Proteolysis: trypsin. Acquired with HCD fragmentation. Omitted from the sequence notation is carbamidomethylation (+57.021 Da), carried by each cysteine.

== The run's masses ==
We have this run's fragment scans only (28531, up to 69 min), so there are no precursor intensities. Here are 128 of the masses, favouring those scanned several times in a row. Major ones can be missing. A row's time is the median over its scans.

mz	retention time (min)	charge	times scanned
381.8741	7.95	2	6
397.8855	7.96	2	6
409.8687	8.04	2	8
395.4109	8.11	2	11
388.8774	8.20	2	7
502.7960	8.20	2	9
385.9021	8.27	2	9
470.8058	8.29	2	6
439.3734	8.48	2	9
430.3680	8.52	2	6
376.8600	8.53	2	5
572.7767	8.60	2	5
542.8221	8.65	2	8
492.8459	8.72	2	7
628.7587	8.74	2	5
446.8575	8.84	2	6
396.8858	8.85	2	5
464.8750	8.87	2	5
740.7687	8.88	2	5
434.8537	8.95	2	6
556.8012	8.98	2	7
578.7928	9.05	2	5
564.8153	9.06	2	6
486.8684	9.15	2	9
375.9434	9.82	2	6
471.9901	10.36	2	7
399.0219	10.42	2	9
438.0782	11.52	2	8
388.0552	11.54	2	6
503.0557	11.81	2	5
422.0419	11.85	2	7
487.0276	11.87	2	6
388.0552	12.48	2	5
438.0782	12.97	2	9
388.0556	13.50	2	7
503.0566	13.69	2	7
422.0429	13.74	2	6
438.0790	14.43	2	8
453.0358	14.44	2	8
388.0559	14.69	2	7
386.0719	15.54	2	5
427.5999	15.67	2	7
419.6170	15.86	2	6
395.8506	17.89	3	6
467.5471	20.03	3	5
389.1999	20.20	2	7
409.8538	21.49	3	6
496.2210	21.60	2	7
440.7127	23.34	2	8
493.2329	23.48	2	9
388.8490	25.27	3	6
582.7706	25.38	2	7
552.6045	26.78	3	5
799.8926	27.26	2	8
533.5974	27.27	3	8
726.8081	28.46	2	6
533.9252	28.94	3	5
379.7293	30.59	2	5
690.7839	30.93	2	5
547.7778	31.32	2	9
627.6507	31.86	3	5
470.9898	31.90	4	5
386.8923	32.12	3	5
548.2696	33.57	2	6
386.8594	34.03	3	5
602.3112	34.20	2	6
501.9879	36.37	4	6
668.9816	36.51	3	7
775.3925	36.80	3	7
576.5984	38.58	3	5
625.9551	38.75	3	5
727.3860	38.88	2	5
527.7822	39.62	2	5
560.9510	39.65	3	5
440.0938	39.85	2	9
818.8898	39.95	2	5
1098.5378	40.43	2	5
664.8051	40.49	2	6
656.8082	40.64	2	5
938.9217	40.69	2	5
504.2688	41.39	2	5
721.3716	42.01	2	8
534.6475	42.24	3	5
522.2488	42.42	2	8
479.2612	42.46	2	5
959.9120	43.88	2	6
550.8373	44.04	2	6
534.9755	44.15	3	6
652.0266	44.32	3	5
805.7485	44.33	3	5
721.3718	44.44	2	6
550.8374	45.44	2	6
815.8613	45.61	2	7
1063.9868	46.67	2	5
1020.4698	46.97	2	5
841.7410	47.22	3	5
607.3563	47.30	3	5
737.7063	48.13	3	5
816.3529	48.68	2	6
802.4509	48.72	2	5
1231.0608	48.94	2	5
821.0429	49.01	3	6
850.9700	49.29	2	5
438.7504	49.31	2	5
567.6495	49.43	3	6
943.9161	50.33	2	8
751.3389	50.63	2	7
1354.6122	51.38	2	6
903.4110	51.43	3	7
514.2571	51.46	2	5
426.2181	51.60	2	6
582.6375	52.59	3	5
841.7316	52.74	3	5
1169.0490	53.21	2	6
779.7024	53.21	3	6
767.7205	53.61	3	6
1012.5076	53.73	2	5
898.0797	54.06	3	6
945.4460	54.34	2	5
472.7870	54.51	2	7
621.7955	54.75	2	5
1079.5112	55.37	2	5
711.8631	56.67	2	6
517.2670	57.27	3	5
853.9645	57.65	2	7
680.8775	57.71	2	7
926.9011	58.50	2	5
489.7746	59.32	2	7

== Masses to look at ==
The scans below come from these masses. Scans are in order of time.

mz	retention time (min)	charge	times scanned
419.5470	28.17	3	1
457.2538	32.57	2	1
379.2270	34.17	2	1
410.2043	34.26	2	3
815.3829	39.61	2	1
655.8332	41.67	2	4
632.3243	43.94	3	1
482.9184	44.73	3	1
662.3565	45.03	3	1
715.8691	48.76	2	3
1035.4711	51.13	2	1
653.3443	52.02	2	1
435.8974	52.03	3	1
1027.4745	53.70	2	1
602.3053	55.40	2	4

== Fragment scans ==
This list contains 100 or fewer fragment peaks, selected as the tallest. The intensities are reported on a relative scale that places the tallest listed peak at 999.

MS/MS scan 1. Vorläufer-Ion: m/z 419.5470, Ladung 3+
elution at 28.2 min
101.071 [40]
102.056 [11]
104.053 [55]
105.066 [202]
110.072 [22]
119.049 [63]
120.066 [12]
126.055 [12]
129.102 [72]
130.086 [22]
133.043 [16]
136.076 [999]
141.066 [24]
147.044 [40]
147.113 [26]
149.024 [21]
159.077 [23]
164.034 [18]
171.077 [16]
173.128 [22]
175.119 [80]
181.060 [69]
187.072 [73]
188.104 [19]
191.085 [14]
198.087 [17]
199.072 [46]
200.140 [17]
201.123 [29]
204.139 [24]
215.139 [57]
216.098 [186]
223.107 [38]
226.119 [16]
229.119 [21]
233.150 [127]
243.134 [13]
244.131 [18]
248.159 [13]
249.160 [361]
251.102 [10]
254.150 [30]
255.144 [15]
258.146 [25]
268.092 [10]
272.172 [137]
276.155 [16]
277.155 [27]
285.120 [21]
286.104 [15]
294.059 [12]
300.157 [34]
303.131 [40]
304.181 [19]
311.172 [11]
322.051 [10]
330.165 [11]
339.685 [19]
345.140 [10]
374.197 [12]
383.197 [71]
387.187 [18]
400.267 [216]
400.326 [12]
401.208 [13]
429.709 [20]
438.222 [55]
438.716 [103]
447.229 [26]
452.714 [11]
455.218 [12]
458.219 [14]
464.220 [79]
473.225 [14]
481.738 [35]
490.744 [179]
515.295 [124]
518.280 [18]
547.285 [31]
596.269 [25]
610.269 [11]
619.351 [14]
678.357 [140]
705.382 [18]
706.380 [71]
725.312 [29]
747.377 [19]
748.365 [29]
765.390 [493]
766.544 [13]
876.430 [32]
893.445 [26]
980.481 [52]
Peak assignments:
ion	m/z
y1+	175.119
y2+	272.172
y3+	400.267
y4+	515.295
y5+	678.357
y5++	339.685
y6+	765.390
y6++	383.197
y7+	893.445
y7++	447.229
y8+	980.481
y8++	490.744
y9++	547.285
b2+	277.155
y2-NH3+	255.144
y6-H2O+	747.377
y6-NH3+	748.365
y6-H2O++	374.197
y7-NH3+	876.430
y7-H2O++	438.222
y7-NH3++	438.716
y8-H2O++	481.738
b6-NH3+	725.312
a2+	249.160
IS-CO internal	173.128
SQ-CO internal	188.104
SQ-H2O internal	198.087
IS internal	201.123
SQ internal	216.098
SY-CO internal	223.107
DK internal	244.131
SY internal	251.102
SQS-H2O internal	285.120
SQS internal	303.131
Imm-Q	101.071
Imm-Y	136.076
Best match: YISQSYDKPR, probability 99%

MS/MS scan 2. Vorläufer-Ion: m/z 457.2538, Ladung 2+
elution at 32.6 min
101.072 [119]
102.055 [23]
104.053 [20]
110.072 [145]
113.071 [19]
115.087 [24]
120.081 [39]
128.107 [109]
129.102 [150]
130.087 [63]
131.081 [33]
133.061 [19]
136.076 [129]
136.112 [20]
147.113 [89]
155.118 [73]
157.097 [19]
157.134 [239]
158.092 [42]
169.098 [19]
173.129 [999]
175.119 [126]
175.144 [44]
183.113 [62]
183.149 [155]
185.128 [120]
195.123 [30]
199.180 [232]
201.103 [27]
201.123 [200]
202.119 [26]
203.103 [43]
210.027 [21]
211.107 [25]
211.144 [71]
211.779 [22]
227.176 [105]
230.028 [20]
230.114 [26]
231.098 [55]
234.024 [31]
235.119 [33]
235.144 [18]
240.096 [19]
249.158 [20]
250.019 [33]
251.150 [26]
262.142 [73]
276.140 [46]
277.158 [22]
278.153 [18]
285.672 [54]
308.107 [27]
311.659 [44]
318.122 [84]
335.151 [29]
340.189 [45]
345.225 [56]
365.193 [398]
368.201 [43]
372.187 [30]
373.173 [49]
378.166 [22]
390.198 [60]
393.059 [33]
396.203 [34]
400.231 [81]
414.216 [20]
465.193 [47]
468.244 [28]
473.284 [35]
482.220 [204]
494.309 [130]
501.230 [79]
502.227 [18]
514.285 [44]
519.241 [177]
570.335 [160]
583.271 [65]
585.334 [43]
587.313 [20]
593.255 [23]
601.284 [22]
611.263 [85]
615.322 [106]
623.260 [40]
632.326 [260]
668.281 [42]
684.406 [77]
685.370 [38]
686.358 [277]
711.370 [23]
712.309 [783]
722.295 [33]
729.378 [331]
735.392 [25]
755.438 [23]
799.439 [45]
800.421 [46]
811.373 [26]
Peak assignments:
ion	m/z
y1+	147.113
y2+	262.142
y3+	390.198
y4+	519.241
y5+	632.326
y6+	729.378
y6++	365.193
y7+	800.421
b2+	185.128
y1-H2O+	129.102
y1-NH3+	130.087
y3-H2O+	372.187
y3-NH3+	373.173
y4-H2O+	501.230
y6-H2O+	711.370
a2+	157.134
PLE internal	340.189
PLEQ internal	468.244
PLEQD internal	583.271
Imm-Q	101.072
Imm-E	102.055
Best match: IAPLEQDK, probability 99%

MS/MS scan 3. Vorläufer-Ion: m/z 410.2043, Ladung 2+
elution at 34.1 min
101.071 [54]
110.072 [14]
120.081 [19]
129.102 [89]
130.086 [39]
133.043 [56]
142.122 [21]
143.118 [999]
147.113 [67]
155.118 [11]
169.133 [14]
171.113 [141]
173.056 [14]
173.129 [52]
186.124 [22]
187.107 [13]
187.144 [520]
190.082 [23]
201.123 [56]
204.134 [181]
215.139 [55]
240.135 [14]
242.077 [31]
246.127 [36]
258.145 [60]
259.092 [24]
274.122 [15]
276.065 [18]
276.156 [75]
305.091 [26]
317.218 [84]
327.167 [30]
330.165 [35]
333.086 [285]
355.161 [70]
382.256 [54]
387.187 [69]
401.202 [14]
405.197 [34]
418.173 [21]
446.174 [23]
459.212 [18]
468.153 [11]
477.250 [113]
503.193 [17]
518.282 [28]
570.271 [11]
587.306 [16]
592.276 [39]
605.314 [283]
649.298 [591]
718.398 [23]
Peak assignments:
ion	m/z
y1+	147.113
y2+	204.134
y3+	317.218
y4+	477.250
y5+	592.276
y6+	649.298
b2+	171.113
b5+	503.193
y1-H2O+	129.102
y1-NH3+	130.086
y2-H2O+	186.124
y2-NH3+	187.107
a2+	143.118
p-H2O++	401.202
GD internal	173.056
CI-CO internal	246.127
CI internal	274.122
DC internal	276.065
GDC internal	333.086
Imm-C(cam)	133.043
Best match: GLGDCIGK, probability 99%

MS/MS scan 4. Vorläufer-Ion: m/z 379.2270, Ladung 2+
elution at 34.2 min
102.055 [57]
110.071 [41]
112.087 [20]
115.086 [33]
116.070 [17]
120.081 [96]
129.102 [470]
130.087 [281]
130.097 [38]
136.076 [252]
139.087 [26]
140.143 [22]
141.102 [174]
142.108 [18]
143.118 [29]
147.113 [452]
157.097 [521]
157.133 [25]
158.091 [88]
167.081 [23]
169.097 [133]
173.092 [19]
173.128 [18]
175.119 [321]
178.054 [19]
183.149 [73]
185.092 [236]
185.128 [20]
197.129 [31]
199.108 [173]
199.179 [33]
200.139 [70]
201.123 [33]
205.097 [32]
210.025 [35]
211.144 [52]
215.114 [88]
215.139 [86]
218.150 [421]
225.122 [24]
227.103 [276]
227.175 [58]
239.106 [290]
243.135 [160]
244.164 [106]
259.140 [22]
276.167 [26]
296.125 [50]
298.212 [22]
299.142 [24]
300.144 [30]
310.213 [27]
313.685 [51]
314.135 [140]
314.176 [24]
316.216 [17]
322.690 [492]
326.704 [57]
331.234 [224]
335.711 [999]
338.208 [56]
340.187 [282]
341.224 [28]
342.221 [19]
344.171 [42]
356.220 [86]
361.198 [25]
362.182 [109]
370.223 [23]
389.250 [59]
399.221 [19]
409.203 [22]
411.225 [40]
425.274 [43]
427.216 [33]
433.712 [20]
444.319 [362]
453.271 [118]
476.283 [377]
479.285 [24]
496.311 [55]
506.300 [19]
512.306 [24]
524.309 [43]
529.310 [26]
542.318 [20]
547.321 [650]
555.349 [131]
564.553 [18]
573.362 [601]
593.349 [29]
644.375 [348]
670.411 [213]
Peak assignments:
ion	m/z
y1+	147.113
y2+	218.150
y3+	331.234
y4+	444.319
y5+	573.362
y6+	670.411
y6++	335.711
b2+	185.092
b3+	314.135
b4+	427.216
y1-H2O+	129.102
y1-NH3+	130.087
y2-H2O+	200.139
y2-NH3+	201.123
y5-H2O+	555.349
y6-H2O++	326.704
b2-H2O+	167.081
b3-H2O+	296.125
a2+	157.097
a4+	399.221
p-H2O++	370.223
LA-CO internal	157.133
LA internal	185.128
PE-CO internal	199.108
LL-CO internal	199.179
EL-CO internal	215.139
EL-H2O internal	225.122
PE internal	227.103
LL internal	227.175
EL internal	243.135
LLA internal	298.212
ELL-H2O internal	338.208
PEL internal	340.187
ELL internal	356.220
PELL internal	453.271
PELLA internal	524.309
Imm-E	102.055
Best match: SPELLAK, probability 99%

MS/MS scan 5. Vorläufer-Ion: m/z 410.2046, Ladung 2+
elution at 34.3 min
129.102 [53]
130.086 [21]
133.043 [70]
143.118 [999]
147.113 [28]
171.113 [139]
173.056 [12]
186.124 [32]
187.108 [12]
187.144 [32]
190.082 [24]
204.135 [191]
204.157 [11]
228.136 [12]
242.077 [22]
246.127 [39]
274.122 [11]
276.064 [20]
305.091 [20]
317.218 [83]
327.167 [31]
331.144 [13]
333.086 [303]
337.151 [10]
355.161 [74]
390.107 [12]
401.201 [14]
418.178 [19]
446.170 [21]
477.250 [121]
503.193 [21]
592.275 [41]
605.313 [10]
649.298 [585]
Same precursor as scan 3 and at about the same time. Shared peaks include scan 3's b2+, b5+, y1+, y2+, y3+, y4+, y5+ and y6+.
Peak assignments:
ion	m/z
y1+	147.113
y2+	204.135
y3+	317.218
y4+	477.250
y5+	592.275
y6+	649.298
b2+	171.113
b3+	228.136
b5+	503.193
y1-H2O+	129.102
y1-NH3+	130.086
y2-H2O+	186.124
y2-NH3+	187.108
a2+	143.118
p-H2O++	401.201
GD internal	173.056
CI-CO internal	246.127
CI internal	274.122
DC internal	276.064
CIG internal	331.144
GDC internal	333.086
LGDC internal	446.170
Imm-C(cam)	133.043
Best match: GLGDCIGK, probability 99%

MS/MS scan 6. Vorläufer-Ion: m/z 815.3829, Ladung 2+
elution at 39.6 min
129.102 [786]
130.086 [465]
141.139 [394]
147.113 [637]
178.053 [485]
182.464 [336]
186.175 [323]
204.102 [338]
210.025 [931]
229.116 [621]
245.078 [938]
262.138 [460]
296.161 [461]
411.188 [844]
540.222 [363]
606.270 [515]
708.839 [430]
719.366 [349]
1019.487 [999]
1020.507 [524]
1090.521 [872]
Peak assignments:
ion	m/z
y1+	147.113
y2+	262.138
y5+	606.270
y6+	719.366
y9+	1019.487
y10+	1090.521
b3+	296.161
b4+	411.188
b5+	540.222
y1-H2O+	129.102
y1-NH3+	130.086
LD internal	229.116
DE internal	245.078
Best match: [-17.0265]-QALDEAGDKLSEQDK, probability 99%

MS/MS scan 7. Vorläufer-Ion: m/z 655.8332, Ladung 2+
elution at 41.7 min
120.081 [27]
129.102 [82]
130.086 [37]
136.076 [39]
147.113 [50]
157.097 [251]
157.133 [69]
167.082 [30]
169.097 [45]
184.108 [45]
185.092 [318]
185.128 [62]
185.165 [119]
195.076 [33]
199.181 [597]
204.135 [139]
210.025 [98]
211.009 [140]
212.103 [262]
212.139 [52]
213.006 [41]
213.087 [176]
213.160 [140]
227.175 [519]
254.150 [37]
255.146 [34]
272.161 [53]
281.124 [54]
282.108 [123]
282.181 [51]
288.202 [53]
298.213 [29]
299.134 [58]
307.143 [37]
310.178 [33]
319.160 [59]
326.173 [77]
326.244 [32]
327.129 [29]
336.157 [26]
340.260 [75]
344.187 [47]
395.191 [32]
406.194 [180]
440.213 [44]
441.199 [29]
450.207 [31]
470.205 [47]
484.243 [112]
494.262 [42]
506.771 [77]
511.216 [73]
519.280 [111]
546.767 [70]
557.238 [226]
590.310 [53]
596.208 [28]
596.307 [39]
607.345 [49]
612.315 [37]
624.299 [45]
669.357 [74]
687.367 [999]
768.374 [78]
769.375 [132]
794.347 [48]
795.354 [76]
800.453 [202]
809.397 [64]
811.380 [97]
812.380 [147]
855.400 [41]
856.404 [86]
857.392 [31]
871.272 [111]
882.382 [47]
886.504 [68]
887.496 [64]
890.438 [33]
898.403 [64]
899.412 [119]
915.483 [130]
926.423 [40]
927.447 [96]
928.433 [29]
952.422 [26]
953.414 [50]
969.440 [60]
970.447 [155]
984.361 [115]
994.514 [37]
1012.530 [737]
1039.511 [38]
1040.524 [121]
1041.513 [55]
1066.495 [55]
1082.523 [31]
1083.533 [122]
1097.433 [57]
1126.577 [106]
Peak assignments:
ion	m/z
y1+	147.113
y2+	204.135
y3+	319.160
y4+	406.194
y5+	519.280
y6+	590.310
y7+	687.367
y7++	344.187
y8+	800.453
y9+	915.483
y10+	1012.530
y10++	506.771
y11+	1126.577
y12++	612.315
b2+	185.092
b3+	299.134
b5+	511.216
b6+	624.299
y1-H2O+	129.102
y1-NH3+	130.086
y7-H2O+	669.357
y10-H2O+	994.514
b2-H2O+	167.082
b3-H2O+	281.124
b3-NH3+	282.108
a2+	157.097
a6+	596.307
ALS-H2O internal	254.150
ALS internal	272.161
IPA internal	282.181
PDI internal	326.173
NPD internal	327.129
NPDI internal	440.213
PALSD internal	484.243
PDIPA internal	494.262
PDIPAL internal	607.345
Best match: SPNPDIPALSDGK, probability 99%

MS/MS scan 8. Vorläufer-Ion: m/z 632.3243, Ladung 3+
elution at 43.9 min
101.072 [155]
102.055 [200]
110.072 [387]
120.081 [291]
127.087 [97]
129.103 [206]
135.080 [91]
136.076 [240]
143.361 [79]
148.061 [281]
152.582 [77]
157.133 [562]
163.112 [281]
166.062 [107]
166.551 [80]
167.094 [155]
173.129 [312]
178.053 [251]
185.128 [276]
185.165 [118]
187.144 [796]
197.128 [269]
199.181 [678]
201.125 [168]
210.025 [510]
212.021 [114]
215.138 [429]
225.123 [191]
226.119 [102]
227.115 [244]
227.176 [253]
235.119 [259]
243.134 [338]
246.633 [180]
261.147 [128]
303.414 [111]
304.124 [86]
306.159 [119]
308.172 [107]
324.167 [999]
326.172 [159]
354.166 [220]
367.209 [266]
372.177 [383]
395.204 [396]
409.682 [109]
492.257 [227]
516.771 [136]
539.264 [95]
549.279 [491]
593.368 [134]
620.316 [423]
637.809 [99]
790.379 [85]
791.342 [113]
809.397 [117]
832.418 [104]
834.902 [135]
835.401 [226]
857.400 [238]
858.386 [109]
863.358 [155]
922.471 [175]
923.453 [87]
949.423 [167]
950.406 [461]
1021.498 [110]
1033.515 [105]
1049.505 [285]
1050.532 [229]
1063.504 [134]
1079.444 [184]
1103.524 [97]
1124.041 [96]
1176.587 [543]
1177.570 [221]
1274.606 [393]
Peak assignments:
ion	m/z
y2+	227.115
y3+	324.167
y4+	395.204
y5+	492.257
y5++	246.633
y6+	549.279
y7+	620.316
y13+	1274.606
y13++	637.809
y17++	834.902
b2+	227.176
b11+	1176.587
y3-H2O+	306.159
a2+	199.181
AGP internal	226.119
LGH internal	308.172
PVE internal	326.172
Imm-E	102.055
Imm-H	110.072
y17++ iso1	835.401
Best match: LLSLGHPVEDDVAGPAPHA, probability 99%

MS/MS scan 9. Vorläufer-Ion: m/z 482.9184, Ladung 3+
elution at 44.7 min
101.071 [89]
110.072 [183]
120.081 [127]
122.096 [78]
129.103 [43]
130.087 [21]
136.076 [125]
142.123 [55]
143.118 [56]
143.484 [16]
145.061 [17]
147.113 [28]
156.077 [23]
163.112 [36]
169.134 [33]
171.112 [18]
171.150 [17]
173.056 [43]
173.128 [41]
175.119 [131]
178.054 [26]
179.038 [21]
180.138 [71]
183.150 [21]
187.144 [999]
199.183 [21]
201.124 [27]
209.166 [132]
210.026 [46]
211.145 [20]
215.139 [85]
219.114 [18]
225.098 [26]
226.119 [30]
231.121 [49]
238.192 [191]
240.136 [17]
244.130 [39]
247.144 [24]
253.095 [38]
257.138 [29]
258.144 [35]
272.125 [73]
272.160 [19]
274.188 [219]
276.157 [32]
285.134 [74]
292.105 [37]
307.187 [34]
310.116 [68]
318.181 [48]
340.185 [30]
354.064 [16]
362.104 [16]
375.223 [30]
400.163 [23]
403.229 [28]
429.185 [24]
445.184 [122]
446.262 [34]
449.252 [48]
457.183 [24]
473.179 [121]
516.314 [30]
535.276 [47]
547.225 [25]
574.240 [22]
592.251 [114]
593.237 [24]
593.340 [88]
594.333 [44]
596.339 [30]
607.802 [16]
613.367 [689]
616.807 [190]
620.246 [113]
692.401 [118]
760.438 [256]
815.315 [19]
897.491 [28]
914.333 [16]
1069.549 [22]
Peak assignments:
ion	m/z
y1+	175.119
y2+	274.188
y3+	403.229
y4+	516.314
y5+	613.367
y5++	307.187
y6+	760.438
y7+	897.491
y7++	449.252
y9+	1069.549
y9++	535.276
y10++	616.807
b2+	215.139
y5-NH3+	596.339
y10-H2O++	607.802
a2+	187.144
PI-CO internal	183.150
PI internal	211.145
DH-CO internal	225.098
DH internal	253.095
HF-CO internal	257.138
HF internal	285.134
GDH internal	310.116
PIE internal	340.185
DHF internal	400.163
GDHF internal	457.183
YGDH internal	473.179
Imm-H	110.072
Imm-F	120.081
Imm-Y	136.076
Best match: TIYGDHFPIEVR, probability 99%
Looks chimeric with: DGVVFAVEK (2+), giving y1+ 147.113, b2+ 173.056, b3+ 272.125, y2+ 276.157, y3+ 375.223, y4+ 446.262, y6+ 692.401

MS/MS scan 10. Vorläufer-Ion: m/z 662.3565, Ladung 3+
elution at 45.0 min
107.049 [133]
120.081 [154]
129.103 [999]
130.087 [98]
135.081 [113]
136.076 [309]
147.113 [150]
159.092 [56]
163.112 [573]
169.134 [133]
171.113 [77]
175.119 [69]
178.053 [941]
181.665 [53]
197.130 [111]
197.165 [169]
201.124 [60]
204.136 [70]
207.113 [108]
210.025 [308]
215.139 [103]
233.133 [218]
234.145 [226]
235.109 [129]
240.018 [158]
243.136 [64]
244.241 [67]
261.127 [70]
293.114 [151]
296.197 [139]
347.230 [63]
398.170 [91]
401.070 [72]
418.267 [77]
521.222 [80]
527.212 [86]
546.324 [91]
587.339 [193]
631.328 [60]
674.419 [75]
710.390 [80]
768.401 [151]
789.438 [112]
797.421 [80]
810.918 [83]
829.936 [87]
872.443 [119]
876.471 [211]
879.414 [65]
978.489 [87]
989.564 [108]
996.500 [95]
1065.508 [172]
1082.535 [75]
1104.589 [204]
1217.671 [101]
Peak assignments:
ion	m/z
y1+	147.113
y2+	234.145
y3+	347.230
y4+	418.267
y5+	546.324
y6+	674.419
y7+	789.438
y8+	876.471
y9+	989.564
y10+	1104.589
y11+	1217.671
y15++	872.443
b6+	768.401
b8+	996.500
y1-H2O+	129.103
y1-NH3+	130.087
y4-NH3++	201.124
b8-H2O+	978.489
b14-H2O++	810.918
SFY internal	398.170
YELD internal	521.222
SFYE internal	527.212
Imm-F	120.081
Imm-Y	136.076
Best match: KISFYELDLSDKQALSK, probability 99%

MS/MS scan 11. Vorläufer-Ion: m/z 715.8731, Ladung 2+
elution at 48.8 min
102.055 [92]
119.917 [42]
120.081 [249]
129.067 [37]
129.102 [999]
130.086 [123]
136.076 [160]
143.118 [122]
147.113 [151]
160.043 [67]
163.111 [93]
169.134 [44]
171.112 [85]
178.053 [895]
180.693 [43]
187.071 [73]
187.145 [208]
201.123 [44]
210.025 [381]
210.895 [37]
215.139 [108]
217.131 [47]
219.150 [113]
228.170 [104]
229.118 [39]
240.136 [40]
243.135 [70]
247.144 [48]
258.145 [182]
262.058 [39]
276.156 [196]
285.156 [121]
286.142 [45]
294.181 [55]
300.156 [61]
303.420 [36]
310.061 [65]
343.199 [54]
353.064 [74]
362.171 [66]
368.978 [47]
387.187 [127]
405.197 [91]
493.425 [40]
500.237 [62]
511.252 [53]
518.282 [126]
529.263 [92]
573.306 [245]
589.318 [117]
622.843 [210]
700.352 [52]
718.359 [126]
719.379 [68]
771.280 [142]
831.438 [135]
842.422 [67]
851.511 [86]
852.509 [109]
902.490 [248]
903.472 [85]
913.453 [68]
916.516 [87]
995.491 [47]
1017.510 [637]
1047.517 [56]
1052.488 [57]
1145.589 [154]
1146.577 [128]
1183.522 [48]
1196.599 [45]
Peak assignments:
ion	m/z
y1+	147.113
y2+	276.156
y3+	405.197
y4+	518.282
y5+	589.318
y6+	718.359
y7+	831.438
y8+	902.490
y9+	1017.510
y10+	1145.589
y10++	573.306
y11++	622.843
b2+	187.071
b3+	286.142
b5+	529.263
b8+	842.422
b9+	913.453
y1-H2O+	129.102
y1-NH3+	130.086
y3-H2O+	387.187
y6-H2O+	700.352
b5-H2O+	511.252
a3+	258.145
DAL internal	300.156
DVK internal	343.199
Imm-E	102.055
Best match: ADVKDALEALEEK, probability 99%

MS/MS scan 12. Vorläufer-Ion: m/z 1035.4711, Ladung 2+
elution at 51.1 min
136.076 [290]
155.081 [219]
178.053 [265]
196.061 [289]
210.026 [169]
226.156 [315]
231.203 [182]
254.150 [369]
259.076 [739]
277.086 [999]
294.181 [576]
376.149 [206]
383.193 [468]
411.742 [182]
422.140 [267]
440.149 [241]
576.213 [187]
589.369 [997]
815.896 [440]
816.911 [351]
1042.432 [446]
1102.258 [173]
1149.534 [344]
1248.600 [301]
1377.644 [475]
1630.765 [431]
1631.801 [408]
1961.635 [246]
Peak assignments:
ion	m/z
y2+	294.181
y5+	589.369
y10+	1149.534
y11+	1248.600
y12+	1377.644
y15+	1630.765
y15++	815.896
b2+	277.086
b3+	440.149
b2-H2O+	259.076
b3-CH4SO+	376.149
b3-H2O+	422.140
b5-H2O+	576.213
PG internal	155.081
PGV internal	254.150
PGVE internal	383.193
Imm-Y	136.076
Best match: EM[+15.9949]YPGVEVNTDDDPVVFK, probability 90%

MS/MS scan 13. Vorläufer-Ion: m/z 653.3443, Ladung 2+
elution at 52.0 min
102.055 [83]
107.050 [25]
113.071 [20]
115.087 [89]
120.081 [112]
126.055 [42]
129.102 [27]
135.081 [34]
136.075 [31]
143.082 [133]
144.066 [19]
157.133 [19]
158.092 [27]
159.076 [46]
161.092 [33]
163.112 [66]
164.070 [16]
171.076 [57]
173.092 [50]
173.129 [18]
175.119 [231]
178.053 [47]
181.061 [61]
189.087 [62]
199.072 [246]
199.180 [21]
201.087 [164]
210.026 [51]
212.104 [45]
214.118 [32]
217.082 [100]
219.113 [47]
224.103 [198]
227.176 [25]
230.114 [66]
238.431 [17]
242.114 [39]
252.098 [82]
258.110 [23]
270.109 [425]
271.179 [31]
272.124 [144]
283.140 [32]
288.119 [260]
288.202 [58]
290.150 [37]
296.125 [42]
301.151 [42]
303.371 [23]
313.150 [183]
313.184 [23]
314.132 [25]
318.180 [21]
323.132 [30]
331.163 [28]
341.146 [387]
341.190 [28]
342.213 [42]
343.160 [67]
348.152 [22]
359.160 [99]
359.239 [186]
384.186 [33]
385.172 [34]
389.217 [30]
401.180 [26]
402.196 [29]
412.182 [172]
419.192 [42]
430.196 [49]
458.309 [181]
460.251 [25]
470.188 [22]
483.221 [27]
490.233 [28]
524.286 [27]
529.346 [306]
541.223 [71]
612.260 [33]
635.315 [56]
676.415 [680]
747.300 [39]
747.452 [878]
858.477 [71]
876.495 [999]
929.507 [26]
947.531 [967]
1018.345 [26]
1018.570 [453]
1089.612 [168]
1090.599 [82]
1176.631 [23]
Peak assignments:
ion	m/z
y1+	175.119
y2+	288.202
y3+	359.239
y4+	458.309
y5+	529.346
y6+	676.415
y7+	747.452
y8+	876.495
y9+	947.531
y10+	1018.570
y11+	1089.612
y12+	1176.631
b2+	217.082
b3+	288.119
b4+	359.160
b5+	430.196
y1-NH3+	158.092
y2-NH3+	271.179
y3-NH3+	342.213
y8-H2O+	858.477
b2-H2O+	199.072
b3-H2O+	270.109
b4-H2O+	341.146
b5-H2O+	412.182
b6-H2O+	541.223
b7-H2O+	612.260
a1+	102.055
a2+	189.087
a4+	331.163
a5+	402.196
AA-CO internal	115.087
AA internal	143.082
SA internal	159.076
AE-CO internal	173.092
AE internal	201.087
SAA-H2O internal	212.104
AAA internal	214.118
AF internal	219.113
SAA internal	230.114
AAE internal	272.124
AFA internal	290.150
SAAA internal	301.151
FAV internal	318.180
AAAE internal	343.160
AFAV internal	389.217
AEAF internal	419.192
Imm-F	120.081
Best match: ESAAAEAFAVALR, probability 99%

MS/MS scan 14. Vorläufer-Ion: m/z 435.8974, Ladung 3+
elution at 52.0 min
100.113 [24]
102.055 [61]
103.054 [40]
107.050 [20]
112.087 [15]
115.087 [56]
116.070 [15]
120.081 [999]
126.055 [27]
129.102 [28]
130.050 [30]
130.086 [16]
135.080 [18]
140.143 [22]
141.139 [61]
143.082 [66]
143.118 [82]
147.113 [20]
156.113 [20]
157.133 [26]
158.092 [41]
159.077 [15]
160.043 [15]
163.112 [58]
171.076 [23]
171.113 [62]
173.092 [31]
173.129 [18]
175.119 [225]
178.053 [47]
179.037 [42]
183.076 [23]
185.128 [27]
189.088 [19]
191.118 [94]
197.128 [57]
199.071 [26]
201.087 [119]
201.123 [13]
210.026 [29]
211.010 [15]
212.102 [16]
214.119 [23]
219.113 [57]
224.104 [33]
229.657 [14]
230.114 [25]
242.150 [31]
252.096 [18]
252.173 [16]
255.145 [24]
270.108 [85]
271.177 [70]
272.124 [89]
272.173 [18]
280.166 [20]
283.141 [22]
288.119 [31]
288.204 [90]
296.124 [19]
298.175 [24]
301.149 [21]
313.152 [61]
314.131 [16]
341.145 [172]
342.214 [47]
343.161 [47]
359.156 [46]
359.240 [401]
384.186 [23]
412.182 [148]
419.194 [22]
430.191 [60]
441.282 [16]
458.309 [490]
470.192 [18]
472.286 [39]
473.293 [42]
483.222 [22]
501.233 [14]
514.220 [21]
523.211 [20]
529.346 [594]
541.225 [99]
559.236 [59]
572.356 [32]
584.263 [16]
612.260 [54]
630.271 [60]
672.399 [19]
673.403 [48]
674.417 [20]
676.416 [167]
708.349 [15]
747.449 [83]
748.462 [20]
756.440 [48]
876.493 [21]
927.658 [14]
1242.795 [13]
Same neutral mass as scan 13, in a different charge state and at about the same time. The peaks in common include scan 13's y1+, y2+, y3+, y4+, y5+, y6+, y7+ and y8+.
Peak assignments:
ion	m/z
y1+	175.119
y2+	288.204
y3+	359.240
y4+	458.309
y4++	229.657
y5+	529.346
y6+	676.416
y7+	747.449
y8+	876.493
b3+	288.119
b4+	359.156
b5+	430.191
b6+	559.236
b7+	630.271
y1-NH3+	158.092
y2-NH3+	271.177
y3-NH3+	342.214
y4-NH3+	441.282
b2-H2O+	199.071
b3-H2O+	270.108
b4-H2O+	341.145
b5-H2O+	412.182
b6-H2O+	541.225
b7-H2O+	612.260
a1+	102.055
a2+	189.088
AA-CO internal	115.087
AA internal	143.082
AV-CO internal	143.118
AL-CO internal	157.133
SA internal	159.077
AV internal	171.113
AE-CO internal	173.092
AE-H2O internal	183.076
AL internal	185.128
AF-CO internal	191.118
AE internal	201.087
SAA-H2O internal	212.102
AAA internal	214.119
AF internal	219.113
SAA internal	230.114
AVA internal	242.150
AAE internal	272.124
SAAA internal	301.149
AAAE internal	343.161
AEAF internal	419.194
Imm-R-NH3	112.087
Imm-F	120.081
Best match: ESAAAEAFAVALR, probability 99%

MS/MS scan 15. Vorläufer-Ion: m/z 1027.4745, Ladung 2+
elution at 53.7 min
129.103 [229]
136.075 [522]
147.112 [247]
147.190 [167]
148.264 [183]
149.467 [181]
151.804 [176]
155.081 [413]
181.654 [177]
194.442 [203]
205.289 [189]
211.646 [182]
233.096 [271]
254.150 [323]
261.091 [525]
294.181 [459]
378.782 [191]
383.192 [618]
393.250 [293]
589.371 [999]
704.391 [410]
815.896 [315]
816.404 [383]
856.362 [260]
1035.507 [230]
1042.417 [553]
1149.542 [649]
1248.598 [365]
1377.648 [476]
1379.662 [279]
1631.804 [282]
Compared with scan 12, this peptide measures about 15.99 Da lighter. Shared peaks include scan 12's y2+, y5+, y10+, y11+, y12+ and y15++. Moved by the same mass: scan 12's b2+ to 261.091.
Peak assignments:
ion	m/z
y1+	147.112
y2+	294.181
y3+	393.250
y5+	589.371
y6+	704.391
y9+	1035.507
y10+	1149.542
y11+	1248.598
y12+	1377.648
y15++	815.896
b2+	261.091
y1-H2O+	129.103
a2+	233.096
PG internal	155.081
PGV internal	254.150
PGVE internal	383.192
Imm-Y	136.075
y15++ iso1	816.404
Best match: EMYPGVEVNTDDDPVVFK, probability 99%

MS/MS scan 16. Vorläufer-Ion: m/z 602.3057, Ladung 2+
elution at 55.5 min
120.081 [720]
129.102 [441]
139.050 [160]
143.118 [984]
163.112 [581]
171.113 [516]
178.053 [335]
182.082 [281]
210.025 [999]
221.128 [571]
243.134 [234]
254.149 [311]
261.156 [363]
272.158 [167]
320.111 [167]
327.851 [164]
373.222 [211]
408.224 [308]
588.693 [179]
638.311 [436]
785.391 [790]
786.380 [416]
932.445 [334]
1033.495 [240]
Peak assignments:
ion	m/z
y2+	261.156
y3+	408.224
y5+	638.311
y6+	785.391
y7+	932.445
y8+	1033.495
b2+	171.113
b3+	272.158
y1-H2O+	129.102
b3-H2O+	254.149
a2+	143.118
Imm-F	120.081
Best match: GLTFFTEFNK, probability 99%

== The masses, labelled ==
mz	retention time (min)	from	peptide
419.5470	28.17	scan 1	YISQSYDKPR
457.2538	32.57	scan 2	IAPLEQDK
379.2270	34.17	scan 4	SPELLAK
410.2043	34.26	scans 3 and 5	GLGDCIGK
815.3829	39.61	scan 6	[-17.0265]-QALDEAGDKLSEQDK
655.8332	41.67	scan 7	SPNPDIPALSDGK
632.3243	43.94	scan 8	LLSLGHPVEDDVAGPAPHA
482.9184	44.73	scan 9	TIYGDHFPIEVR
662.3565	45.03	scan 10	KISFYELDLSDKQALSK
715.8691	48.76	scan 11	ADVKDALEALEEK
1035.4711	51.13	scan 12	EM[+15.9949]YPGVEVNTDDDPVVFK
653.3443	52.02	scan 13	ESAAAEAFAVALR
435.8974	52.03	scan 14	ESAAAEAFAVALR
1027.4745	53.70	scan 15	EMYPGVEVNTDDDPVVFK
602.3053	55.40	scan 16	GLTFFTEFNK